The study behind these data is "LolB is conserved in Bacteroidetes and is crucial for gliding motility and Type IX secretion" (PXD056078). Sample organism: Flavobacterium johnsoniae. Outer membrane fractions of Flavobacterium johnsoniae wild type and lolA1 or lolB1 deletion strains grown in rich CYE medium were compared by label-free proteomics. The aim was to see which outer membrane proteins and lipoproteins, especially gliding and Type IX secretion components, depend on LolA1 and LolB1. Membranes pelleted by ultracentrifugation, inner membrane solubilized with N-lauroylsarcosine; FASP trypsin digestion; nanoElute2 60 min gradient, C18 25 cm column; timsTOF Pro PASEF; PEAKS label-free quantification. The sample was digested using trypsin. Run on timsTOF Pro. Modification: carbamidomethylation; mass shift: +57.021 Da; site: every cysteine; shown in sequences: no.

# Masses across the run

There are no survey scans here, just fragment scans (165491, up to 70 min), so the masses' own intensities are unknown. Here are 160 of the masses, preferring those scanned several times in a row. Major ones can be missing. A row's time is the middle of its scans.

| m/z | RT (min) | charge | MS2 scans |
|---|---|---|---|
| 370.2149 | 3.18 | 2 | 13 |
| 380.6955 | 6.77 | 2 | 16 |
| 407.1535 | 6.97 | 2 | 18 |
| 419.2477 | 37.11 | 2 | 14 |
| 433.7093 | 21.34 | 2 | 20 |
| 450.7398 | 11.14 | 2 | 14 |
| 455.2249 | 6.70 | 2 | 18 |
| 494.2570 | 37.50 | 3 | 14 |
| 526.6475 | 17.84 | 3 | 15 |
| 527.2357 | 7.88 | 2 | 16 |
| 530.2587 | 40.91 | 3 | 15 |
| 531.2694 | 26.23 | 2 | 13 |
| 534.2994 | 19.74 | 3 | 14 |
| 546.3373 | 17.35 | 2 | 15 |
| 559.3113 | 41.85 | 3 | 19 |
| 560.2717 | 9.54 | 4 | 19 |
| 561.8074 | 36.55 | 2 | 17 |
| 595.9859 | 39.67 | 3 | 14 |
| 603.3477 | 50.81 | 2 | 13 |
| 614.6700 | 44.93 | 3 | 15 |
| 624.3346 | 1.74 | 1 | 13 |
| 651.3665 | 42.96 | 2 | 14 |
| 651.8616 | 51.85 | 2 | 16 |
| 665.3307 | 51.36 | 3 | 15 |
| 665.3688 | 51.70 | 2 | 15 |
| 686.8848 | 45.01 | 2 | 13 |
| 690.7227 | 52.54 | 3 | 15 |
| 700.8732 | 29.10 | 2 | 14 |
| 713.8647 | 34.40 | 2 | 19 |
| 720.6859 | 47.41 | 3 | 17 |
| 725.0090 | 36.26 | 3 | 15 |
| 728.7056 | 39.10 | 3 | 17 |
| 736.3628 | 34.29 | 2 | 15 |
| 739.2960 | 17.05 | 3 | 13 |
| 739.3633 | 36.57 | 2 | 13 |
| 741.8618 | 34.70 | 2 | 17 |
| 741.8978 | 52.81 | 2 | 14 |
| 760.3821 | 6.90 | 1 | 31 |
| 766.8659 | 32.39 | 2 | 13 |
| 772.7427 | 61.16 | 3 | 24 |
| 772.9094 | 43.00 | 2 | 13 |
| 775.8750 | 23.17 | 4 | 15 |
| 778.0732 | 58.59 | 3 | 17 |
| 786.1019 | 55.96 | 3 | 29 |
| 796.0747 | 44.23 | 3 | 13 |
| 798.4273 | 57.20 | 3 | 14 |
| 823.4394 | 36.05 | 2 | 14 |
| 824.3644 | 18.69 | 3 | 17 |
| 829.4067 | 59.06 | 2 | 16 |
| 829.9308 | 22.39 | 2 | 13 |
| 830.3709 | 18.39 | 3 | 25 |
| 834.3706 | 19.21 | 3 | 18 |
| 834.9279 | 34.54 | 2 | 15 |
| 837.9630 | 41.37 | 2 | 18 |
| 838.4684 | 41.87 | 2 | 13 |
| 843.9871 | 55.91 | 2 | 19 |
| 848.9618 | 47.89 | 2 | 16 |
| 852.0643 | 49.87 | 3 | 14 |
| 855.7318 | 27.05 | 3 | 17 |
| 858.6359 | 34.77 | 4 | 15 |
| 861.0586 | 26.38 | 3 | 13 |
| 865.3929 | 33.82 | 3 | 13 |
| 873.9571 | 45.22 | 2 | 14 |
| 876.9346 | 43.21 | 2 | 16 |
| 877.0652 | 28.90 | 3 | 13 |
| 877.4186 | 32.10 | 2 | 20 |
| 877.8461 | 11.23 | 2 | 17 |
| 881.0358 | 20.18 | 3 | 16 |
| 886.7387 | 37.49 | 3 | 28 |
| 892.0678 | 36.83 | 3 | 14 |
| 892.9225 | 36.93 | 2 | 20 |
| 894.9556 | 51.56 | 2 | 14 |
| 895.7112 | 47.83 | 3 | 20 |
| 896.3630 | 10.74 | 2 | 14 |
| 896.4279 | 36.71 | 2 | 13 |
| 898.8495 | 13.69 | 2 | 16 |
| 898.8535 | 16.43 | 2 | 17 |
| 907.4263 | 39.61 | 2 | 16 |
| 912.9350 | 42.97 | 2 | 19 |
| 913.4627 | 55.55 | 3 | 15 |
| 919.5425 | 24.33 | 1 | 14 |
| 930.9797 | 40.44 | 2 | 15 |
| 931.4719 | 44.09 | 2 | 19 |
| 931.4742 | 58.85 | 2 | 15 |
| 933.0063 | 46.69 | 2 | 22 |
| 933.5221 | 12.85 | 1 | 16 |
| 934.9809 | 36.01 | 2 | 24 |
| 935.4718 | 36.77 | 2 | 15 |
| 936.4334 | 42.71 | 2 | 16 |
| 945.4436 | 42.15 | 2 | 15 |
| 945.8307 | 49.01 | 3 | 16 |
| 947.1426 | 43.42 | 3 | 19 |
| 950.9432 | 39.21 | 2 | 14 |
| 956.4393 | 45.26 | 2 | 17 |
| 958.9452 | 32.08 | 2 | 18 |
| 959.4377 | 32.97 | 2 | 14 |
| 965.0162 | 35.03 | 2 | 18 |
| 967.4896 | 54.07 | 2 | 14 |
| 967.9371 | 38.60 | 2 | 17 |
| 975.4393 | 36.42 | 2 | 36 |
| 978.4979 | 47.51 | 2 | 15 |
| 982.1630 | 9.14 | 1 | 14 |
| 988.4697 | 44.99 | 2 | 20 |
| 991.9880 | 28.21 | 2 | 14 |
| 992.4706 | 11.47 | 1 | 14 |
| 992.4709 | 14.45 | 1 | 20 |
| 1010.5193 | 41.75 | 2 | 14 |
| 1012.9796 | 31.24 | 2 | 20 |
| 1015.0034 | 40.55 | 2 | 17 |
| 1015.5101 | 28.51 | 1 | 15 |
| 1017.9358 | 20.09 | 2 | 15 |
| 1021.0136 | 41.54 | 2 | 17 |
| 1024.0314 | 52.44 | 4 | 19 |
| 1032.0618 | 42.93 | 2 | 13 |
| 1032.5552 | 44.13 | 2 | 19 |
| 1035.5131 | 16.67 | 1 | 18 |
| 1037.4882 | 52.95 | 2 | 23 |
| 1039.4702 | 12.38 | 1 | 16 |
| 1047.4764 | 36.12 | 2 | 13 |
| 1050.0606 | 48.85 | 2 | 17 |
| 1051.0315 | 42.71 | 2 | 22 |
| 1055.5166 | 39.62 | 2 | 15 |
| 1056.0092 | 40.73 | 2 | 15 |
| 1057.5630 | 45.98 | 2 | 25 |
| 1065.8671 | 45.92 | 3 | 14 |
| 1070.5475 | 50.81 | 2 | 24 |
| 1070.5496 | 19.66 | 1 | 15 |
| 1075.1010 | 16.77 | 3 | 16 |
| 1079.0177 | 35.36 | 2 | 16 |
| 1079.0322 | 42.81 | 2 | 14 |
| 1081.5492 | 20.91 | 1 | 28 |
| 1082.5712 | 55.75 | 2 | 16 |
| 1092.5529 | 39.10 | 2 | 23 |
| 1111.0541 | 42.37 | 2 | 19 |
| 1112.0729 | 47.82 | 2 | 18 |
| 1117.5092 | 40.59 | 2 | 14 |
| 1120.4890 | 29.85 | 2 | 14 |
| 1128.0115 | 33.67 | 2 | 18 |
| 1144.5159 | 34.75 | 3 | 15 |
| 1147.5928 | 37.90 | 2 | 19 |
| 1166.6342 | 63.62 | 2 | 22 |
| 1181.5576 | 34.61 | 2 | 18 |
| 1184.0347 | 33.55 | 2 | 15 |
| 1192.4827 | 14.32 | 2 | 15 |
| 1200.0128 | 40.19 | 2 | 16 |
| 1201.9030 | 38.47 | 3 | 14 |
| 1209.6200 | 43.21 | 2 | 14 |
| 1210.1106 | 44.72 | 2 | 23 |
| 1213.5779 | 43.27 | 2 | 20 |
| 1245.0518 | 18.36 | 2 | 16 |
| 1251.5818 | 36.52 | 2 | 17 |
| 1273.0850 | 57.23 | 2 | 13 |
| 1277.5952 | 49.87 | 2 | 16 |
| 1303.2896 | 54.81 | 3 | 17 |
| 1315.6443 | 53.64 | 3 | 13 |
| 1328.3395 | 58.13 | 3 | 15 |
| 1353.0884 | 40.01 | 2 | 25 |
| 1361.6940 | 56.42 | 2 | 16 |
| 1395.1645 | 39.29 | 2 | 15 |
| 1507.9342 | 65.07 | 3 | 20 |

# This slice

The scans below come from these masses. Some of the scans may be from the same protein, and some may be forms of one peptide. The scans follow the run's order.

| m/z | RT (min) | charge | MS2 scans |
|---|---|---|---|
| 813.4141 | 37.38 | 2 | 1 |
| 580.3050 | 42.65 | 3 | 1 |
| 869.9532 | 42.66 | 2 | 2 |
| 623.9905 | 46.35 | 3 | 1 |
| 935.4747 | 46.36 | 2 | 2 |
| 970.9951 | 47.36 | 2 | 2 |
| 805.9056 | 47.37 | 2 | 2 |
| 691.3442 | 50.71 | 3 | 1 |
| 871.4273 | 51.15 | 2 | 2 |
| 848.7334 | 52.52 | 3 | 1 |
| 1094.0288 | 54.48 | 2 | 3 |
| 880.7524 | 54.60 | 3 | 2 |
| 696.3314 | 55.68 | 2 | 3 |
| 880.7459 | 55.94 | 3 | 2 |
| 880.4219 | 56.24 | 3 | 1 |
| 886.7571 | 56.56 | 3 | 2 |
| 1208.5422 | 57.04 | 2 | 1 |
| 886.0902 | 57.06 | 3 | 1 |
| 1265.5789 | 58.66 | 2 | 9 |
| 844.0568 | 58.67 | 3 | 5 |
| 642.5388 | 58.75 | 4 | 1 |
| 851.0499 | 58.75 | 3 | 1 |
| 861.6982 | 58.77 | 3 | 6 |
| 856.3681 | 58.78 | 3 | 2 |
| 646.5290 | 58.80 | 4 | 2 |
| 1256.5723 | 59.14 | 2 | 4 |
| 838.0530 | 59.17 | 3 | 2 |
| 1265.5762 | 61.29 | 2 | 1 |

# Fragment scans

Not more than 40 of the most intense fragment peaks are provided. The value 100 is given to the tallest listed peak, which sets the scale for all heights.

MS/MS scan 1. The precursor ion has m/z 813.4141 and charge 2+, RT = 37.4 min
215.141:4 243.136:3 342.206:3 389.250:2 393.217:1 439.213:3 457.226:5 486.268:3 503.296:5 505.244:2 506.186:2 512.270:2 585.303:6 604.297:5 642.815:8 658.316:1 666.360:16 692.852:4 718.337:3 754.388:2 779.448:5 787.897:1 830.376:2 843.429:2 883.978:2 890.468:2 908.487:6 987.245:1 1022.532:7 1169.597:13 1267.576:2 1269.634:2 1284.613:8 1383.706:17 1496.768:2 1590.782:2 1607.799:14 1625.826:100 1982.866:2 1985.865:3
Top hit: ELVDFNELYNGGKK (near certain)
Source protein: Large ribosomal subunit protein bL17 (rplQ, A5FN14)
What each peak is: 215.141 a2, 243.136 b2, 342.206 b3, 389.250 y4, 439.213 b4-H2O, 457.226 b4, 486.268 y5-NH3, 503.296 y5, 506.186 DFNE internal, 585.303 y10++, 604.297 b5, 642.815 y11++, 666.360 y6, 718.337 b6, 779.448 y7, 890.468 y8-H2O, 908.487 y8, 1022.532 y9, 1169.597 y10, 1267.576 y11-NH3, 1284.613 y11, 1383.706 y12, 1496.768 y13, 1625.826 precursor

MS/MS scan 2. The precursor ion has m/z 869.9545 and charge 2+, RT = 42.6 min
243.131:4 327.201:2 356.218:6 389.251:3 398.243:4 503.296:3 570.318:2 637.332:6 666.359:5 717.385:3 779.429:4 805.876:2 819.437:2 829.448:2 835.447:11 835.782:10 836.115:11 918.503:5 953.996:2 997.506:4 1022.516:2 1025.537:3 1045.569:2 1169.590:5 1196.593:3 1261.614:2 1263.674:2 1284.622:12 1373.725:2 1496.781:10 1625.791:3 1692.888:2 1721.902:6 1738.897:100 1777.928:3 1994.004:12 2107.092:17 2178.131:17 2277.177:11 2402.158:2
Against scan 1, the neutral mass is about 113.08 Da heavier. The peaks in common include scan 1's y4, y5, y6, y9, y10, y11 and y13. Shifted by that mass: scan 1's b2 to 356.218 (b3 here), b4 to 570.318 (b5 here), b5 to 717.385 (b6 here).
Top hit: IELVDFNELYNGGKK (near certain)
Source protein: Large ribosomal subunit protein bL17 (rplQ, A5FN14)
What each peak is: 243.131 b2, 356.218 b3, 389.251 y4, 503.296 y5, 570.318 b5, 666.359 y6, 717.385 b6, 779.429 y7, 1022.516 y9, 1169.590 y10, 1284.622 y11, 1496.781 y13, 1625.791 y14, 1738.897 precursor

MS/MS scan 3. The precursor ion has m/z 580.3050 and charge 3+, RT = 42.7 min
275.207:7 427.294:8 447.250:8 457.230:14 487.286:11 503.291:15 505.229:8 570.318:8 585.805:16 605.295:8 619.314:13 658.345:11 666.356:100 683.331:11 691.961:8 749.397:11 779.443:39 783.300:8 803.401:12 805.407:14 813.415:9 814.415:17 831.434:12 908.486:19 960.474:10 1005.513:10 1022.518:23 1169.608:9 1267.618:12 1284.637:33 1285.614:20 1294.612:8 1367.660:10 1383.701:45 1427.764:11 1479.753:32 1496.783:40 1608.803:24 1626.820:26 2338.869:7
The same neutral mass as scan 2, at another charge and at about the same time. Shared peaks include scan 2's b5, y5, y6, y7, y9, y10, y11 and y13.
Top hit: IELVDFNELYNGGKK (near certain)
Source protein: Large ribosomal subunit protein bL17 (rplQ, A5FN14)
What each peak is: 275.207 y2, 457.230 ELVD internal, 503.291 y5, 570.318 b5, 666.356 y6, 683.331 y12-H2O++, 779.443 y7, 813.415 y14++, 831.434 b7, 908.486 y8, 960.474 b8, 1005.513 y9-NH3, 1022.518 y9, 1169.608 y10, 1267.618 y11-NH3, 1284.637 y11, 1383.701 y12, 1479.753 y13-NH3, 1496.783 y13, 1608.803 y14-NH3

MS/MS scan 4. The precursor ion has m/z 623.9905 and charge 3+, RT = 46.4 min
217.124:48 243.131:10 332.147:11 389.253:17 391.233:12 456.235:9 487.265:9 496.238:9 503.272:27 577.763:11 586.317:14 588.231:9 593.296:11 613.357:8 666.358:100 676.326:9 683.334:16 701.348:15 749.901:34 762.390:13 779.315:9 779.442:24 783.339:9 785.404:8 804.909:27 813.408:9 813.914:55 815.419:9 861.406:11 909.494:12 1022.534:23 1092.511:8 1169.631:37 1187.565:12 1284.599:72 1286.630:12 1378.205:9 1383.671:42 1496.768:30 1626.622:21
Compared with scan 2, this peptide measures about 131.06 Da heavier. Recurring here: scan 2's y4, y6, y7, y9, y11 and y13. Shifted by that mass: scan 2's b3 to 487.265 (b4 here).
Top hit: MIELVDFNELYNGGKK (near certain)
Source protein: Large ribosomal subunit protein bL17 (rplQ, A5FN14)
What each peak is: 243.131 IE internal, 389.253 y4, 487.265 b4, 586.317 b5, 666.358 y6, 683.334 b6-H2O, 701.348 b6, 779.442 y7, 804.909 y14-NH3++, 813.408 y14++, 1022.534 y9, 1187.565 b10-NH3, 1284.599 y11, 1383.671 y12, 1496.768 y13

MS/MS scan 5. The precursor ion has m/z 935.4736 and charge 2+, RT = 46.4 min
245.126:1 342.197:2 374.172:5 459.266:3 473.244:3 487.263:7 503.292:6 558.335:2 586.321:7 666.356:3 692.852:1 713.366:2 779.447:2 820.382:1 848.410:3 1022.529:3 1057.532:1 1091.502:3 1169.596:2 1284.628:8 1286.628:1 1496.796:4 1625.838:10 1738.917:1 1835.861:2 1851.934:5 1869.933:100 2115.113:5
Same neutral mass as scan 4, at another charge and at about the same time. Shared peaks include scan 4's b4, b5, y6, y7, y9 and y13.
Top hit: MIELVDFNELYNGGKK (near certain)
Source protein: Large ribosomal subunit protein bL17 (rplQ, A5FN14)
What each peak is: 374.172 b3, 459.266 a4, 487.263 b4, 503.292 y5, 558.335 a5, 586.321 b5, 666.356 y6, 779.447 y7, 848.410 b7, 1022.529 y9, 1091.502 b9, 1169.596 y10, 1284.628 y11, 1496.796 y13, 1625.838 y14, 1738.917 y15, 1869.933 precursor

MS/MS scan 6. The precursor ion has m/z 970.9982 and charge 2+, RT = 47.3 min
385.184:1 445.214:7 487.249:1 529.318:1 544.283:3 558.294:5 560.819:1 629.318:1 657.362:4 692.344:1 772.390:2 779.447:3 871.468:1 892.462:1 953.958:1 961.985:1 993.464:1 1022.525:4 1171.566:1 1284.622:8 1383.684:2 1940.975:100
Compared with scan 4, this peptide measures about 71.03 Da heavier. Shared peaks include that scan's y7, y9, y11 and y12. Shifted by that mass: scan 4's b4 to 558.294 (b5 here), b5 to 657.362 (b6 here), b6 to 772.390 (b7 here).
Top hit: AMIELVDFNELYNGGKK (very likely)
Source protein: Large ribosomal subunit protein bL17 (rplQ, A5FN14)
What each peak is: 445.214 b4, 558.294 b5, 657.362 b6, 692.344 y12++, 772.390 b7, 779.447 y7, 961.985 precursor-H2O++, 1022.525 y9, 1284.622 y11, 1383.684 y12, 1940.975 precursor

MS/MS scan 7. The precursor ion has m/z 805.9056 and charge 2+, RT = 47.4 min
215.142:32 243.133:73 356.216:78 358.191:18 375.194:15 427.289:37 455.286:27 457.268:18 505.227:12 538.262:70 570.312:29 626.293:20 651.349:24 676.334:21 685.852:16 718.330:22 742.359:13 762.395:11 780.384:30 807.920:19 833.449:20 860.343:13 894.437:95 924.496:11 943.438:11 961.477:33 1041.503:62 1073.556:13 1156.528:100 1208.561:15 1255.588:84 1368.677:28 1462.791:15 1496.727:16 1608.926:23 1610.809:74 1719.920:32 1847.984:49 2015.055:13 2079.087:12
Compared with scan 3, the neutral mass is about 128.10 Da lighter. Recurring here: scan 3's b5. Moved by the same mass: that scan's y5 to 375.194 (y4 here), y6 to 538.262 (y5 here), y7 to 651.349 (y6 here), y8 to 780.384 (y7 here), y9 to 894.437 (y8 here).
Top hit: IELVDFNELYNGGK (near certain)
Source protein: Large ribosomal subunit protein bL17 (rplQ, A5FN14)
What each peak is: 215.142 a2, 243.133 b2, 356.216 b3, 375.194 y4, 427.289 a4, 455.286 b4, 538.262 y5, 570.312 b5, 651.349 y6, 676.334 y12-NH3++, 780.384 y7, 894.437 y8, 943.438 b8-NH3, 1041.503 y9, 1073.556 b9, 1156.528 y10, 1255.588 y11, 1368.677 y12, 1610.809 precursor

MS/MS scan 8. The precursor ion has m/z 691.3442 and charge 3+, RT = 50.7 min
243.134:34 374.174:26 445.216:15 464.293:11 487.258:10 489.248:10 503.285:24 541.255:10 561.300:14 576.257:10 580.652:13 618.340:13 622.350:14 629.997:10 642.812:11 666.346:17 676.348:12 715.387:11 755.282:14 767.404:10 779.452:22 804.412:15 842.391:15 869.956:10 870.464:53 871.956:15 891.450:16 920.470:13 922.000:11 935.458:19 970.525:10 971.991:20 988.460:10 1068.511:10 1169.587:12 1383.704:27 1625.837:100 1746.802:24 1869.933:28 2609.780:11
Against scan 6, the neutral mass is about 131.03 Da heavier. The peaks in common include scan 6's y7 and y12. Shifted by that mass: scan 6's b4 to 576.257 (b5 here).
Top hit: MAMIELVDFNELYNGGKK (near certain)
Source protein: Large ribosomal subunit protein bL17 (rplQ, A5FN14)
What each peak is: 243.134 IE internal, 374.174 MIE internal, 487.258 MIEL internal, 503.285 y5, 576.257 b5, 642.812 y11++, 666.346 y6, 779.452 y7, 804.412 y14-H2O++, 869.956 y15++, 891.450 y8-NH3, 935.458 y16++, 1169.587 y10, 1383.704 y12, 1625.837 y14, 1869.933 y16

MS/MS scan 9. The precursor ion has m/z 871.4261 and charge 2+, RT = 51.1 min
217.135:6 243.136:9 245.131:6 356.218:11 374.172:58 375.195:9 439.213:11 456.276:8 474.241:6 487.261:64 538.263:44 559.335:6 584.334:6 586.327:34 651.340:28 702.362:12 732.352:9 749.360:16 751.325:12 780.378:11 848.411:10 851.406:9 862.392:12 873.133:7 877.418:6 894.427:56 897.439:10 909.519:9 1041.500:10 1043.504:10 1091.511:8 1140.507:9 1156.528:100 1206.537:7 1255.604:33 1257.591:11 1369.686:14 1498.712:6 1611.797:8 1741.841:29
Relative to scan 5, this peptide measures about 128.10 Da lighter. Shared peaks include that scan's b3, b4, b5, b7 and b9. Moved by the same mass: that scan's y5 to 375.195 (y4 here), y6 to 538.263 (y5 here), y7 to 651.340 (y6 here), y9 to 894.427 (y8 here), y10 to 1041.500 (y9 here).
Top hit: MIELVDFNELYNGGK (near certain)
Source protein: Large ribosomal subunit protein bL17 (rplQ, A5FN14)
What each peak is: 217.135 a2, 245.131 b2, 356.218 IEL internal, 374.172 b3, 375.195 y4, 439.213 y8-NH3++, 487.261 b4, 538.263 y5, 586.327 b5, 651.340 y6, 749.360 y13++, 780.378 y7, 848.411 b7, 877.418 y8-NH3, 894.427 y8, 1041.500 y9, 1091.511 b9, 1156.528 y10, 1255.604 y11, 1741.841 precursor

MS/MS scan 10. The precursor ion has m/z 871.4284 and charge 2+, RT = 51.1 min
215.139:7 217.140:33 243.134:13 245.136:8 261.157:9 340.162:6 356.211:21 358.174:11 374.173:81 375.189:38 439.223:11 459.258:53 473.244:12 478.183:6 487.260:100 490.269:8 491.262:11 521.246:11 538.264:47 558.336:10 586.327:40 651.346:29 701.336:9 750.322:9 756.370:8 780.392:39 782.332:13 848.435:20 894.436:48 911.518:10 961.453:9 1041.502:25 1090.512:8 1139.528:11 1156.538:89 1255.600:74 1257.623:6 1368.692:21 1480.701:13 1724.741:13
Same precursor as scan 9 and at about the same time. The peaks in common include that scan's b5, y5, y6, y7, y8, y9, y10 and y11.
Top hit: MIELVDFNELYNGGK (near certain)
Source protein: Large ribosomal subunit protein bL17 (rplQ, A5FN14)
What each peak is: 215.139 IE-CO internal, 217.140 a2, 243.134 IE internal, 245.136 b2, 261.157 y3, 358.174 y4-NH3, 374.173 b3, 487.260 b4, 521.246 y9++, 538.264 y5, 558.336 a5, 586.327 b5, 651.346 y6, 780.392 y7, 848.435 b7, 894.436 y8, 1041.502 y9, 1156.538 y10, 1255.600 y11, 1368.692 y12, 1480.701 y13-NH3

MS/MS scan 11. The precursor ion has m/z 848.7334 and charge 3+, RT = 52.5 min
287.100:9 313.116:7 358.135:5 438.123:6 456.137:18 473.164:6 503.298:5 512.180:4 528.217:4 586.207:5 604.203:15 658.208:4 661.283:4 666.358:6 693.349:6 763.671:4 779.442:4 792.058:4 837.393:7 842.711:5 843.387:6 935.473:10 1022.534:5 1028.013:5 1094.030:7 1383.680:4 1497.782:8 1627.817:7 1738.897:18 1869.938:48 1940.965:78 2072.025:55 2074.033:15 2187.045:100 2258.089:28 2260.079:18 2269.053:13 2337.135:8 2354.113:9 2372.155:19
Against scan 8, this peptide measures about 472.17 Da heavier. Shared peaks include that scan's y5, y6, y7, y12, y16 and y16++.
Top hit: GDNADMAMIELVDFNELYNGGKK (near certain)
Source protein: Large ribosomal subunit protein bL17 (rplQ, A5FN14)
What each peak is: 287.100 b3, 358.135 b4, 456.137 b5-NH3, 473.164 b5, 503.298 y5, 604.203 b6, 658.208 b7-NH3, 666.358 y6, 779.442 y7, 842.711 precursor-H2O+++, 935.473 y16++, 1022.534 y9, 1028.013 y18-NH3++, 1094.030 y19++, 1383.680 y12, 1738.897 y15, 1869.938 y16, 1940.965 y17, 2072.025 y18, 2187.045 y19, 2258.089 y20, 2354.113 y21-H2O, 2372.155 y21

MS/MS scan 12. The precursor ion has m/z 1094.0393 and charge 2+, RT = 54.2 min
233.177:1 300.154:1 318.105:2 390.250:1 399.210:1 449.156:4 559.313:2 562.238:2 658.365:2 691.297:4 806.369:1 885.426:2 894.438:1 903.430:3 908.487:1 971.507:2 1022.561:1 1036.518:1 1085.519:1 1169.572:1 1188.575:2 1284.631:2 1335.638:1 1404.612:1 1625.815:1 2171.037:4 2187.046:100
Against scan 5, the neutral mass is about 317.13 Da heavier. Recurring here: scan 5's y10, y11 and y14.
Top hit: DMAMIELVDFNELYNGGKK (very likely)
Source protein: Large ribosomal subunit protein bL17 (rplQ, A5FN14)
What each peak is: 449.156 b4, 562.238 b5, 885.426 b8-H2O, 903.430 b8, 908.487 y8, 1036.518 y18++, 1085.519 precursor-NH3++, 1169.572 y10, 1284.631 y11, 1625.815 y14, 2187.046 precursor

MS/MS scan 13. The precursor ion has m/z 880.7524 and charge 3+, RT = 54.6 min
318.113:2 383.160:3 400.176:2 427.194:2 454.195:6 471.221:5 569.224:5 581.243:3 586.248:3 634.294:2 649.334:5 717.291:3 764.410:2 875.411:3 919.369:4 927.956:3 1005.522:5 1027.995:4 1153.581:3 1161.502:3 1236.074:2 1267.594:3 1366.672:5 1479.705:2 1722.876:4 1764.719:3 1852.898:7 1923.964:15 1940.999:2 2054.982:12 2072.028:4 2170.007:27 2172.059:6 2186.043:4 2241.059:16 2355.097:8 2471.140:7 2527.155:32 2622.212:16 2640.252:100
Top hit: LGDNADMAMIELVDFNELYN(-nh3)GGKK (toss-up); LGDNADMAMIELVDFN(-nh3)ELYNGGKK (long shot)
The site of the modification is ambiguous.
Source protein: Large ribosomal subunit protein bL17 (rplQ, A5FN14), if the peptide is right
What each peak is for the leading candidate: 318.113 ADM internal, 383.160 b4-NH3, 400.176 b4, 454.195 b5-NH3, 471.221 b5, 569.224 b6-NH3, 586.248 b6, 634.294 y11++, 649.334 y6, 717.291 b7, 919.369 b9, 1027.995 y18++, 1161.502 b11, 1267.594 y11, 1366.672 y12, 1852.898 y16, 1923.964 y17, 2054.982 y18, 2170.007 y19, 2241.059 y20, 2355.097 y21, 2527.155 y23, 2640.252 precursor

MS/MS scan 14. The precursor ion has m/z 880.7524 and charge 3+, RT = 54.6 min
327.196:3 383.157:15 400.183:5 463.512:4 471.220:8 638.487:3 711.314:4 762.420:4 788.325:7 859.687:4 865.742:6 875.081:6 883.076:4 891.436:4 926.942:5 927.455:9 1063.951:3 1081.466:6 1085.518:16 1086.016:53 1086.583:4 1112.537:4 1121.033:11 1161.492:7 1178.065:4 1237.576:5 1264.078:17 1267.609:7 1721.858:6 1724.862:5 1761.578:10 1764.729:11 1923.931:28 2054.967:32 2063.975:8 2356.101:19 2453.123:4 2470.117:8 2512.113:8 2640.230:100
Top hit: LGDNADMAMIELVDFNELYN(-nh3)GGKK (toss-up); LGDNADMAMIELVDFN(-nh3)ELYNGGKK (long shot)
The site of the modification is ambiguous.
Source protein: Large ribosomal subunit protein bL17 (rplQ, A5FN14), if the peptide is right
What each peak is for the leading candidate: 383.157 b4-NH3, 400.183 b4, 471.220 b5, 762.420 y7, 788.325 b8, 875.081 precursor-NH3+++, 1085.518 y19++, 1112.537 y20-NH3++, 1121.033 y20++, 1161.492 b11, 1178.065 y21++, 1264.078 y23++, 1267.609 y11, 1721.858 y15, 1923.931 y17, 2054.967 y18, 2453.123 y22-NH3, 2470.117 y22, 2640.230 precursor

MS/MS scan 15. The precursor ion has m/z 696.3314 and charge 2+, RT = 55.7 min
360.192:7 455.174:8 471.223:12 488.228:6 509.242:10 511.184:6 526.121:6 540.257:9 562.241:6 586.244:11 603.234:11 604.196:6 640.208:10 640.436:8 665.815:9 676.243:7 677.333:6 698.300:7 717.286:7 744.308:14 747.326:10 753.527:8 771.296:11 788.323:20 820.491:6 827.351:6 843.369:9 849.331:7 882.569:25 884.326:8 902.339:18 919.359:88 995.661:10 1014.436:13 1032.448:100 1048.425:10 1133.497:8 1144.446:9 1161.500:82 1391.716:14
Top hit: LGDNADMAMIELV (near certain)
Source protein: Large ribosomal subunit protein bL17 (rplQ, A5FN14)
What each peak is: 471.223 b5, 586.244 b6, 717.286 b7, 771.296 b8-NH3, 788.323 b8, 902.339 b9-NH3, 919.359 b9, 1014.436 b10-H2O, 1032.448 b10, 1133.497 a11, 1144.446 b11-NH3, 1161.500 b11

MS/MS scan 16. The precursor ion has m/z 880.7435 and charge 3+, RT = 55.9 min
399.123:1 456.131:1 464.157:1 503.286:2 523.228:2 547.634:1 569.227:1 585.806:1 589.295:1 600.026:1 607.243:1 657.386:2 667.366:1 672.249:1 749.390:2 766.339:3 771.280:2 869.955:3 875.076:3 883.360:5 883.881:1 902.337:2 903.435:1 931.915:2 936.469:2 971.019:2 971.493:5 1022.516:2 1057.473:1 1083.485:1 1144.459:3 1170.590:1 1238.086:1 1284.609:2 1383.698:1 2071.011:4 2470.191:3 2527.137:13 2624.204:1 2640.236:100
Top hit: LGDN(-nh3)ADMAMIELVDFNELYNGGKK (long shot)
Source protein: Large ribosomal subunit protein bL17 (rplQ, A5FN14), if the peptide is right
What each peak is: 503.286 y5, 569.227 b6, 869.955 y15++, 875.076 precursor-NH3+++, 902.337 b9, 1022.516 y9, 1144.459 b11, 1284.609 y11, 1383.698 y12, 2527.137 y23, 2640.236 precursor

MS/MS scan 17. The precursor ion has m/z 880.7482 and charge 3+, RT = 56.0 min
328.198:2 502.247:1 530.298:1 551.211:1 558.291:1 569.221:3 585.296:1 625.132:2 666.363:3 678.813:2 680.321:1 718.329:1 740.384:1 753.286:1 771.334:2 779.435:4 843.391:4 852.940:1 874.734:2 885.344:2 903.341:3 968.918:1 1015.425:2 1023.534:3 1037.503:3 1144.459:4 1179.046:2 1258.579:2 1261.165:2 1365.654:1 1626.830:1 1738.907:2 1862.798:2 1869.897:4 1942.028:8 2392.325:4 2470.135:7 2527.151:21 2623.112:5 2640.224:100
Top hit: LGDN(-nh3)ADMAMIELVDFNELYNGGKK (long shot)
Source protein: Large ribosomal subunit protein bL17 (rplQ, A5FN14), if the peptide is right
What each peak is: 551.211 b6-H2O, 569.221 b6, 585.296 y10++, 666.363 y6, 740.384 y13-NH3++, 753.286 b8-H2O, 779.435 y7, 1015.425 b10, 1144.459 b11, 1738.907 y15, 2470.135 y22, 2527.151 y23, 2640.224 precursor

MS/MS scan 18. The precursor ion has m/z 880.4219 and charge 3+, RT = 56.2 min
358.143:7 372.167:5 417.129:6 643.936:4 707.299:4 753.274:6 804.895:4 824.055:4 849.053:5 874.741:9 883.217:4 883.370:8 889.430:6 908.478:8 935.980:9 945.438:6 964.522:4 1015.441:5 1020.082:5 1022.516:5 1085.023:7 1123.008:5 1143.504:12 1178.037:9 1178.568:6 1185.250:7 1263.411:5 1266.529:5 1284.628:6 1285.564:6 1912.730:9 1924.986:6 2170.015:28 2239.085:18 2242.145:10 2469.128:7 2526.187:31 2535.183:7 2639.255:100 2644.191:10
Top hit: LGDNAD(-h2o)MAMIELVDFNELYNGGKK (long shot); LGDNADMAMIE(-h2o)LVDFNELYNGGKK (long shot)
The site of the modification is ambiguous.
Source protein: Large ribosomal subunit protein bL17 (rplQ, A5FN14), if the peptide is right
What each peak is for the leading candidate: 753.274 b8-NH3, 804.895 y14-NH3++, 874.741 precursor-NH3+++, 908.478 y8, 1022.516 y9, 1085.023 y19++, 1284.628 y11, 2469.128 y22, 2526.187 y23, 2639.255 precursor

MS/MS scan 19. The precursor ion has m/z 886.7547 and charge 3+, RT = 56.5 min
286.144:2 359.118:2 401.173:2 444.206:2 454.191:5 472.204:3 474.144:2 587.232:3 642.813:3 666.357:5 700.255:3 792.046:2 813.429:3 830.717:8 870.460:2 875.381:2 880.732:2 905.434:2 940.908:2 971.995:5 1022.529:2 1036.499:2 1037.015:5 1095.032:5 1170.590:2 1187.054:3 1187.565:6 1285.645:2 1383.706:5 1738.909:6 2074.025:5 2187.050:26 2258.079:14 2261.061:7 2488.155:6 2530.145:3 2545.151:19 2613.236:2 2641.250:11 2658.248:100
Against scan 11, the neutral mass is about 114.06 Da heavier. Recurring here: scan 11's y6, y9, y12, y15, y19 and y20. Moved by the same mass: scan 11's b3 to 401.173 (b4 here), b4 to 472.204 (b5 here), b5 to 587.232 (b6 here).
Top hit: LGDN(deam)ADMAMIELVDFNELYNGGKK (very likely)
Source protein: Large ribosomal subunit protein bL17 (rplQ, A5FN14)
What each peak is: 286.144 b3, 359.118 GDN(deam)A internal, 401.173 b4, 454.191 b5-H2O, 472.204 b5, 587.232 b6, 642.813 y11++, 666.357 y6, 700.255 b7-H2O, 880.732 precursor-H2O+++, 1022.529 y9, 1036.499 y18++, 1187.054 y21++, 1187.565 y21++ isotope, 1383.706 y12, 1738.909 y15, 2187.050 y19, 2258.079 y20, 2488.155 y22, 2545.151 y23, 2658.248 precursor

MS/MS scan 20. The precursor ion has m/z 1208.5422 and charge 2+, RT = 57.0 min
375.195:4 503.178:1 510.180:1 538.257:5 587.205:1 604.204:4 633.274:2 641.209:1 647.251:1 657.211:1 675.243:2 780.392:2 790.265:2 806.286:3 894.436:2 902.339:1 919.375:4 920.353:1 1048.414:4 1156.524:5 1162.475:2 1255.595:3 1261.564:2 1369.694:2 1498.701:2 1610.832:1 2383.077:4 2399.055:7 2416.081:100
Against scan 11, the neutral mass is about 128.11 Da lighter. The peaks in common include scan 11's b6. Moved by the same mass: that scan's y5 to 375.195 (y4 here), y6 to 538.257 (y5 here), y9 to 894.436 (y8 here), y12 to 1255.595 (y11 here).
Top hit: GDNADMAMIELVDFNELYNGGK (near certain)
Source protein: Large ribosomal subunit protein bL17 (rplQ, A5FN14)
What each peak is: 375.195 y4, 538.257 y5, 604.204 b6, 647.251 a7, 675.243 b7, 780.392 y7, 806.286 b8, 894.436 y8, 902.339 b9-NH3, 919.375 b9, 1048.414 b10, 1156.524 y10, 1255.595 y11, 1610.832 y14, 2416.081 precursor

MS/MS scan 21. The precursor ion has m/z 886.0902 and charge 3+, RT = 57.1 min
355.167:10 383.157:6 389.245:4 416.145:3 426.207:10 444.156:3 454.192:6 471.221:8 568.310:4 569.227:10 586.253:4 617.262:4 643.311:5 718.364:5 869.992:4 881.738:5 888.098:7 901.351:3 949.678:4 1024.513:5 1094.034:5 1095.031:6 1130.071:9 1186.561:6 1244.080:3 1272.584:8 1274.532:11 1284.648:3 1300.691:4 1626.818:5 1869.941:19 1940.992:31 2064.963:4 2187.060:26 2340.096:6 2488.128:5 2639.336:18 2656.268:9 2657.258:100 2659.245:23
Top hit: LGDN(-nh3)ADM(ox)AMIELVDFNELYNGGKK (long shot); LGDNADM(ox)AMIELVDFN(-nh3)ELYNGGKK (long shot); LGDNADM(ox)AMIELVDFNELYN(-nh3)GGKK (long shot)
The site of the modification is ambiguous.
Source protein: Large ribosomal subunit protein bL17 (rplQ, A5FN14), if the peptide is right
What each peak is for the leading candidate: 383.157 b4, 389.245 y4, 454.192 b5, 569.227 b6, 1869.941 y16, 1940.992 y17

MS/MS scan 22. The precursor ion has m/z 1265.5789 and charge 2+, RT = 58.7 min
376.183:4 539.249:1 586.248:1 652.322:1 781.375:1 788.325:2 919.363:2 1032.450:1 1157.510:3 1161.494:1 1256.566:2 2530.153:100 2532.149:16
Compared with scan 15, this peptide measures about 1138.49 Da heavier. Shared peaks include scan 15's b6, b8, b9, b10 and b11.
Top hit: LGDNADMAMIELVDFNELYN(deam)GGK (very likely)
Source protein: Large ribosomal subunit protein bL17 (rplQ, A5FN14)
What each peak is: 376.183 y4, 539.249 y5, 586.248 b6, 781.375 y7, 788.325 b8, 919.363 b9, 1032.450 b10, 1157.510 y10, 1161.494 b11, 2530.153 precursor

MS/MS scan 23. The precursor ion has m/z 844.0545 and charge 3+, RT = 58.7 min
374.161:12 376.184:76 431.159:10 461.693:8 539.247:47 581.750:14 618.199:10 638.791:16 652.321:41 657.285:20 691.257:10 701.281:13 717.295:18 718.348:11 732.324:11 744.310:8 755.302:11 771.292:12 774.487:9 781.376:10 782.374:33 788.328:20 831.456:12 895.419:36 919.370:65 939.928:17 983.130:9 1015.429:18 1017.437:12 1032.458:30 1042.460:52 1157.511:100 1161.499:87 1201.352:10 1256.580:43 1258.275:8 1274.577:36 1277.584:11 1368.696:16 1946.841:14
Same neutral mass as scan 22, in a different charge state and at about the same time. Shared peaks include that scan's b8, b9, b10, b11, y4, y5, y7 and y10.
Top hit: LGDNADMAMIELVDFNELYN(deam)GGK (very likely)
Source protein: Large ribosomal subunit protein bL17 (rplQ, A5FN14)
What each peak is: 376.184 y4, 539.247 y5, 652.321 y6, 717.295 b7, 771.292 b8-NH3, 781.376 y7, 788.328 b8, 895.419 y8, 919.370 b9, 1015.429 b10-NH3, 1032.458 b10, 1157.511 y10, 1161.499 b11, 1256.580 y11, 1274.577 b12

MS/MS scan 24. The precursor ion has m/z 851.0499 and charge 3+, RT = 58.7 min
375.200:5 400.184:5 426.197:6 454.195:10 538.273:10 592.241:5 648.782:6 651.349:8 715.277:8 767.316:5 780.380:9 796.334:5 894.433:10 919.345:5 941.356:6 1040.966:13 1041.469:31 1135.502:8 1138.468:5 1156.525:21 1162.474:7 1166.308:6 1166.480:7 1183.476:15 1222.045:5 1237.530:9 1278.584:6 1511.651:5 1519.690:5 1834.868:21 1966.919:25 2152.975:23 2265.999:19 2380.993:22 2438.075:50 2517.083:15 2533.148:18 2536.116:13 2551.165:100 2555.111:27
Compared with scan 20, this peptide measures about 135.06 Da heavier. Shared peaks include that scan's y4, y7, y8 and y10. Shifted by that mass: that scan's b10 to 1183.476 (b11 here).
Top hit: LGDNADMAMIELVDFNELYNGGK, carrying a sodium ion in place of a proton (+21.982 Da) at an undetermined site (very likely)
Source protein: Large ribosomal subunit protein bL17 (rplQ, A5FN14)
What each peak is: 375.200 y4, 400.184 b4, 454.195 b5-NH3, 651.349 y6, 780.380 y7, 894.433 y8, 1040.966 y18++, 1041.469 y18++ isotope, 1156.525 y10, 1183.476 b11, 1519.690 y13, 1834.868 y16, 2265.999 y20, 2438.075 y22, 2551.165 precursor

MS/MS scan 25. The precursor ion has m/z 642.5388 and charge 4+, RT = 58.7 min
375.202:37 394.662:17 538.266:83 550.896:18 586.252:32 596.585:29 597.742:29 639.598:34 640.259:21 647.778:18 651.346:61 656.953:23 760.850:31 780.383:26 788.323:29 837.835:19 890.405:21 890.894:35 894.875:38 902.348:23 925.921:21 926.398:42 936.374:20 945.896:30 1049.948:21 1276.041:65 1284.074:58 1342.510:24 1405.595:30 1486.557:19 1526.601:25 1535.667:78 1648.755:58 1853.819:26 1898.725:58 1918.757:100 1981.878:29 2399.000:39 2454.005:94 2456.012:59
Relative to scan 24, this peptide measures about 16.00 Da heavier. Shared peaks include scan 24's y4, y6 and y7. Moved by the same mass: scan 24's y13 to 1535.667.
Top hit: LGDNADMAMIELVDFNELYNGGK, carrying a potassium ion in place of a proton (+37.956 Da) at an undetermined site (very likely)
Source protein: Large ribosomal subunit protein bL17 (rplQ, A5FN14)
What each peak is: 375.202 y4, 538.266 y5, 586.252 b6, 597.742 y10++, 651.346 y6, 780.383 y7, 788.323 b8, 890.405 y15++, 902.348 b9-NH3, 925.921 y16++, 1526.601 b14, 1535.667 y13, 1648.755 y14, 1981.878 y17, 2454.005 y22

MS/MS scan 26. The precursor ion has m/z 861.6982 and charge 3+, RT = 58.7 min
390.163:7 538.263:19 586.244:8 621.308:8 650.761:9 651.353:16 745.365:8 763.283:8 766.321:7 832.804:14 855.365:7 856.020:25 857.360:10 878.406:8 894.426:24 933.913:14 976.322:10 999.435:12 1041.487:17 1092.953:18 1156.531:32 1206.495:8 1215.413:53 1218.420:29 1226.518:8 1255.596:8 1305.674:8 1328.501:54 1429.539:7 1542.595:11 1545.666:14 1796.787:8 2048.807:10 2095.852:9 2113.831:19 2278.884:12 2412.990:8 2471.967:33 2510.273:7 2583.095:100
Top hit: LGDNADMAM(ox)IELVDFNELYNGGK + a calcium ion in place of two protons (+37.947 Da) (site open) (long shot)
Source protein: Large ribosomal subunit protein bL17 (rplQ, A5FN14), if the peptide is right
What each peak is: 538.263 y5, 586.244 b6, 651.353 y6, 856.020 precursor-NH3+++, 894.426 y8, 933.913 y16++, 999.435 y17++, 1041.487 y9, 1156.531 y10, 1215.413 b11, 1226.518 y22-H2O++, 1255.596 y11, 1328.501 b12, 1542.595 b14, 2095.852 y18-NH3, 2412.990 y21, 2583.095 precursor

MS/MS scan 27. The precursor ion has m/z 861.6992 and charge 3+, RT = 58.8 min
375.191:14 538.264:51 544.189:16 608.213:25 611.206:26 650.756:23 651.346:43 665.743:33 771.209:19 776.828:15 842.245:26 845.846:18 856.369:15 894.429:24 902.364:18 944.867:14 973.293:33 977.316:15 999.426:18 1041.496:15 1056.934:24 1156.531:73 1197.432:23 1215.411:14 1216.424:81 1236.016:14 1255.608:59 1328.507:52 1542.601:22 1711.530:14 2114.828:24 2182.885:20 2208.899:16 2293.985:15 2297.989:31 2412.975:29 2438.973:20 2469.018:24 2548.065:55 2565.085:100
Compared with scan 24, this peptide measures about 31.95 Da heavier. The peaks in common include that scan's y4, y6, y8 and y10. Shifted by that mass, divided by the ion's charge: that scan's b11 to 1215.411, y18++ to 1056.934, y20 to 2297.989.
Top hit: LGDNADM(ox)AMIELVDFNELYNGGK + a calcium ion in place of two protons (+37.947 Da) (site open) (toss-up); LGDNADMAM(ox)IELVDFNELYNGGK + a calcium ion in place of two protons (+37.947 Da) (site open) (long shot)
The site of the modification is ambiguous.
Source protein: Large ribosomal subunit protein bL17 (rplQ, A5FN14)
What each peak is for the leading candidate: 375.191 y4, 538.264 y5, 651.346 y6, 894.429 y8, 999.426 y17++, 1041.496 y9, 1056.934 y18++, 1156.531 y10, 1197.432 b11-H2O, 1215.411 b11, 1255.608 y11, 1328.507 b12, 1542.601 b14, 2208.899 b19, 2297.989 y20, 2412.975 y21

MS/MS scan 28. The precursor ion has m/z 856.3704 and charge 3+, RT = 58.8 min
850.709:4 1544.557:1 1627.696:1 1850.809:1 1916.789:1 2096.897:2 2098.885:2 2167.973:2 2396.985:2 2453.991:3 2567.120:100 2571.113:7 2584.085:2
Top hit: LGDNADMAMIELVDFNELYNGGK with a calcium ion in place of two protons (+37.947 Da); the site is not settled (long shot)
Source protein: Large ribosomal subunit protein bL17 (rplQ, A5FN14), if the peptide is right
What each peak is: 850.709 precursor-NH3+++, 1850.809 y16, 1916.789 b17, 2096.897 y18, 2167.973 y19, 2396.985 y21, 2453.991 y22

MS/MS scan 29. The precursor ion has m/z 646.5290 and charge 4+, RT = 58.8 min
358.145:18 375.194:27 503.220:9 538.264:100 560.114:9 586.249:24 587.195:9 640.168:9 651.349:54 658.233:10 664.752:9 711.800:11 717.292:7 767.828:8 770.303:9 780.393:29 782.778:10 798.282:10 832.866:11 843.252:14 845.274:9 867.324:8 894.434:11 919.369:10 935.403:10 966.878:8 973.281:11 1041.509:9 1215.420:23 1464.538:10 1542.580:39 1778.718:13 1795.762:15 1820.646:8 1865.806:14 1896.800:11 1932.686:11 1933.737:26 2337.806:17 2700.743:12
Top hit: LGDNADMAM(ox)IELVDFNELYNGGK with a calcium ion in place of two protons (+37.947 Da); the site is not settled (toss-up)
Source protein: Large ribosomal subunit protein bL17 (rplQ, A5FN14), if the peptide is right
What each peak is: 375.194 y4, 538.264 y5, 586.249 b6, 651.349 y6, 717.292 b7, 780.393 y7, 894.434 y8, 1041.509 y9, 1215.420 b11

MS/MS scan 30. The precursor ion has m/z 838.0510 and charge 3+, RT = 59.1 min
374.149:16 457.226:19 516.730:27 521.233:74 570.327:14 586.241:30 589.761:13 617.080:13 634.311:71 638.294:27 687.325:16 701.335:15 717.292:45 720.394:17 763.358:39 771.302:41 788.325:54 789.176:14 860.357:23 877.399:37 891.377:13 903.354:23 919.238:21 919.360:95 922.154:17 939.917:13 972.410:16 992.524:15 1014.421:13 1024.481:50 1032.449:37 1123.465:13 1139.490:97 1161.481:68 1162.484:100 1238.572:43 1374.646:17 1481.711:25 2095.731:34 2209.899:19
Compared with scan 23, this peptide measures about 18.01 Da lighter. Shared peaks include that scan's b7, b8, b9, b10 and b11. Shifted by that mass: scan 23's y5 to 521.233, y6 to 634.311, y7 to 763.358, y8 to 877.399, y10 to 1139.490.
Top hit: LGDNADMAMIELVDFNELYN(-nh3)GGK (likely)
Source protein: Large ribosomal subunit protein bL17 (rplQ, A5FN14), if the peptide is right
What each peak is: 457.226 ELVD internal, 521.233 y5, 586.241 b6, 634.311 y6, 717.292 b7, 763.358 y7, 771.302 b8-NH3, 788.325 b8, 860.357 y8-NH3, 877.399 y8, 919.360 b9, 1014.421 b10-H2O, 1024.481 y9, 1032.449 b10, 1139.490 y10, 1161.481 b11, 1238.572 y11

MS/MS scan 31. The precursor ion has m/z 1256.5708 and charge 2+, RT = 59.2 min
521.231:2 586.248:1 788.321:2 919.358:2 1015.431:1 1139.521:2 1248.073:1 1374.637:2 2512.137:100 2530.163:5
Top hit: LGDNADMAMIELVDFNELYN(-nh3)GGK (long shot); LGDNADMAMIELVDFN(-nh3)ELYNGGK (long shot)
The site of the modification is ambiguous.
Source protein: Large ribosomal subunit protein bL17 (rplQ, A5FN14), if the peptide is right
What each peak is for the leading candidate: 521.231 y5, 586.248 b6, 788.321 b8, 919.358 b9, 1015.431 b10-NH3, 1139.521 y10, 1248.073 precursor-NH3++, 2512.137 precursor

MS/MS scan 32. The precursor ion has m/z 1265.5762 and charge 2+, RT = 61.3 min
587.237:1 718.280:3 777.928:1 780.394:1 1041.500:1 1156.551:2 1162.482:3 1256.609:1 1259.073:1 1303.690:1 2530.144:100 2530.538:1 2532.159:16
Against scan 24, this peptide measures about 20.99 Da lighter. Shared peaks include scan 24's y7 and y10. Shifted by that mass: scan 24's b11 to 1162.482.
Top hit: LGDN(deam)ADMAMIELVDFNELYNGGK (toss-up)
Source protein: Large ribosomal subunit protein bL17 (rplQ, A5FN14), if the peptide is right
What each peak is: 587.237 b6, 718.280 b7, 780.394 y7, 1041.500 y9, 1156.551 y10, 1162.482 b11

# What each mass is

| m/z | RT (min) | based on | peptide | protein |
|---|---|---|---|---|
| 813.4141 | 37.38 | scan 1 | ELVDFNELYNGGKK | rplQ |
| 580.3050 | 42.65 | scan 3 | IELVDFNELYNGGKK | rplQ |
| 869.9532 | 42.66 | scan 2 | IELVDFNELYNGGKK | rplQ |
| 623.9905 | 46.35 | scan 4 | MIELVDFNELYNGGKK | rplQ |
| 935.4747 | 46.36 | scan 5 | MIELVDFNELYNGGKK | rplQ |
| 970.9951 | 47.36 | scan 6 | AMIELVDFNELYNGGKK | rplQ |
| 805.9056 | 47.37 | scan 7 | IELVDFNELYNGGK | rplQ |
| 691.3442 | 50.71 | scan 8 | MAMIELVDFNELYNGGKK | rplQ |
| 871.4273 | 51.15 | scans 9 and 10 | MIELVDFNELYNGGK | rplQ |
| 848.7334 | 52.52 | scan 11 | GDNADMAMIELVDFNELYNGGKK | rplQ |
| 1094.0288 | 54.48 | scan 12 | DMAMIELVDFNELYNGGKK | rplQ |
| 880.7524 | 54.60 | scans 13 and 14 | LGDNADMAMIELVDFNELYN(-nh3)GGKK (uncertain) | rplQ, if the peptide is right |
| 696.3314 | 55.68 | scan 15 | LGDNADMAMIELV | rplQ |
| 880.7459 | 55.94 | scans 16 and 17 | LGDN(-nh3)ADMAMIELVDFNELYNGGKK (only a guess) | rplQ, if the peptide is right |
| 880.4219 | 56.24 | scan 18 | LGDNAD(-h2o)MAMIELVDFNELYNGGKK (only a guess) | rplQ, if the peptide is right |
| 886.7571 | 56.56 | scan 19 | LGDN(deam)ADMAMIELVDFNELYNGGKK | rplQ |
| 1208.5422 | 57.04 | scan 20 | GDNADMAMIELVDFNELYNGGK | rplQ |
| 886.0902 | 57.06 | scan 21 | LGDN(-nh3)ADM(ox)AMIELVDFNELYNGGKK (only a guess) | rplQ, if the peptide is right |
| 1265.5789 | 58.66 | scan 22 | LGDNADMAMIELVDFNELYN(deam)GGK | rplQ |
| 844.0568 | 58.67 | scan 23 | LGDNADMAMIELVDFNELYN(deam)GGK | rplQ |
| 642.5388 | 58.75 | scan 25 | LGDNADMAMIELVDFNELYNGGK with a potassium ion in place of a proton (+37.956 Da); the site is not settled | rplQ |
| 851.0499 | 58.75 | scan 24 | LGDNADMAMIELVDFNELYNGGK, carrying a sodium ion in place of a proton (+21.982 Da) at an undetermined site | rplQ |
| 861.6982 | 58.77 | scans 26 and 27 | LGDNADM(ox)AMIELVDFNELYNGGK with a calcium ion in place of two protons (+37.947 Da); the site is not settled (site uncertain) | rplQ |
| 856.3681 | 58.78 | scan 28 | LGDNADMAMIELVDFNELYNGGK and a calcium ion in place of two protons (+37.947 Da), position not fixed by the fragments (only a guess) | rplQ, if the peptide is right |
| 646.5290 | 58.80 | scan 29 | LGDNADMAM(ox)IELVDFNELYNGGK with a calcium ion in place of two protons (+37.947 Da) (unlocalised) (only a guess) | rplQ, if the peptide is right |
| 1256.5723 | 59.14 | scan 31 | LGDNADMAMIELVDFNELYN(-nh3)GGK (only a guess) | rplQ, if the peptide is right |
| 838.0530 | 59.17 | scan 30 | LGDNADMAMIELVDFNELYN(-nh3)GGK (uncertain) | rplQ, if the peptide is right |
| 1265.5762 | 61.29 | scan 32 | LGDN(deam)ADMAMIELVDFNELYNGGK (uncertain) | rplQ, if the peptide is right |

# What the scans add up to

- Scans 1, 2, 3, 4, 5, 6, 7, 8, 9, 10, 11, 12, 15, 19, 20, 22, 23, 24, 25 and 27: 13 peptides of Large ribosomal subunit protein bL17 (rplQ, A5FN14). These scans cover residues 104-127 of its 163 residues. Scans 13, 14, 16, 17, 18, 21, 26, 28, 29, 30, 31 and 32 may belong here too.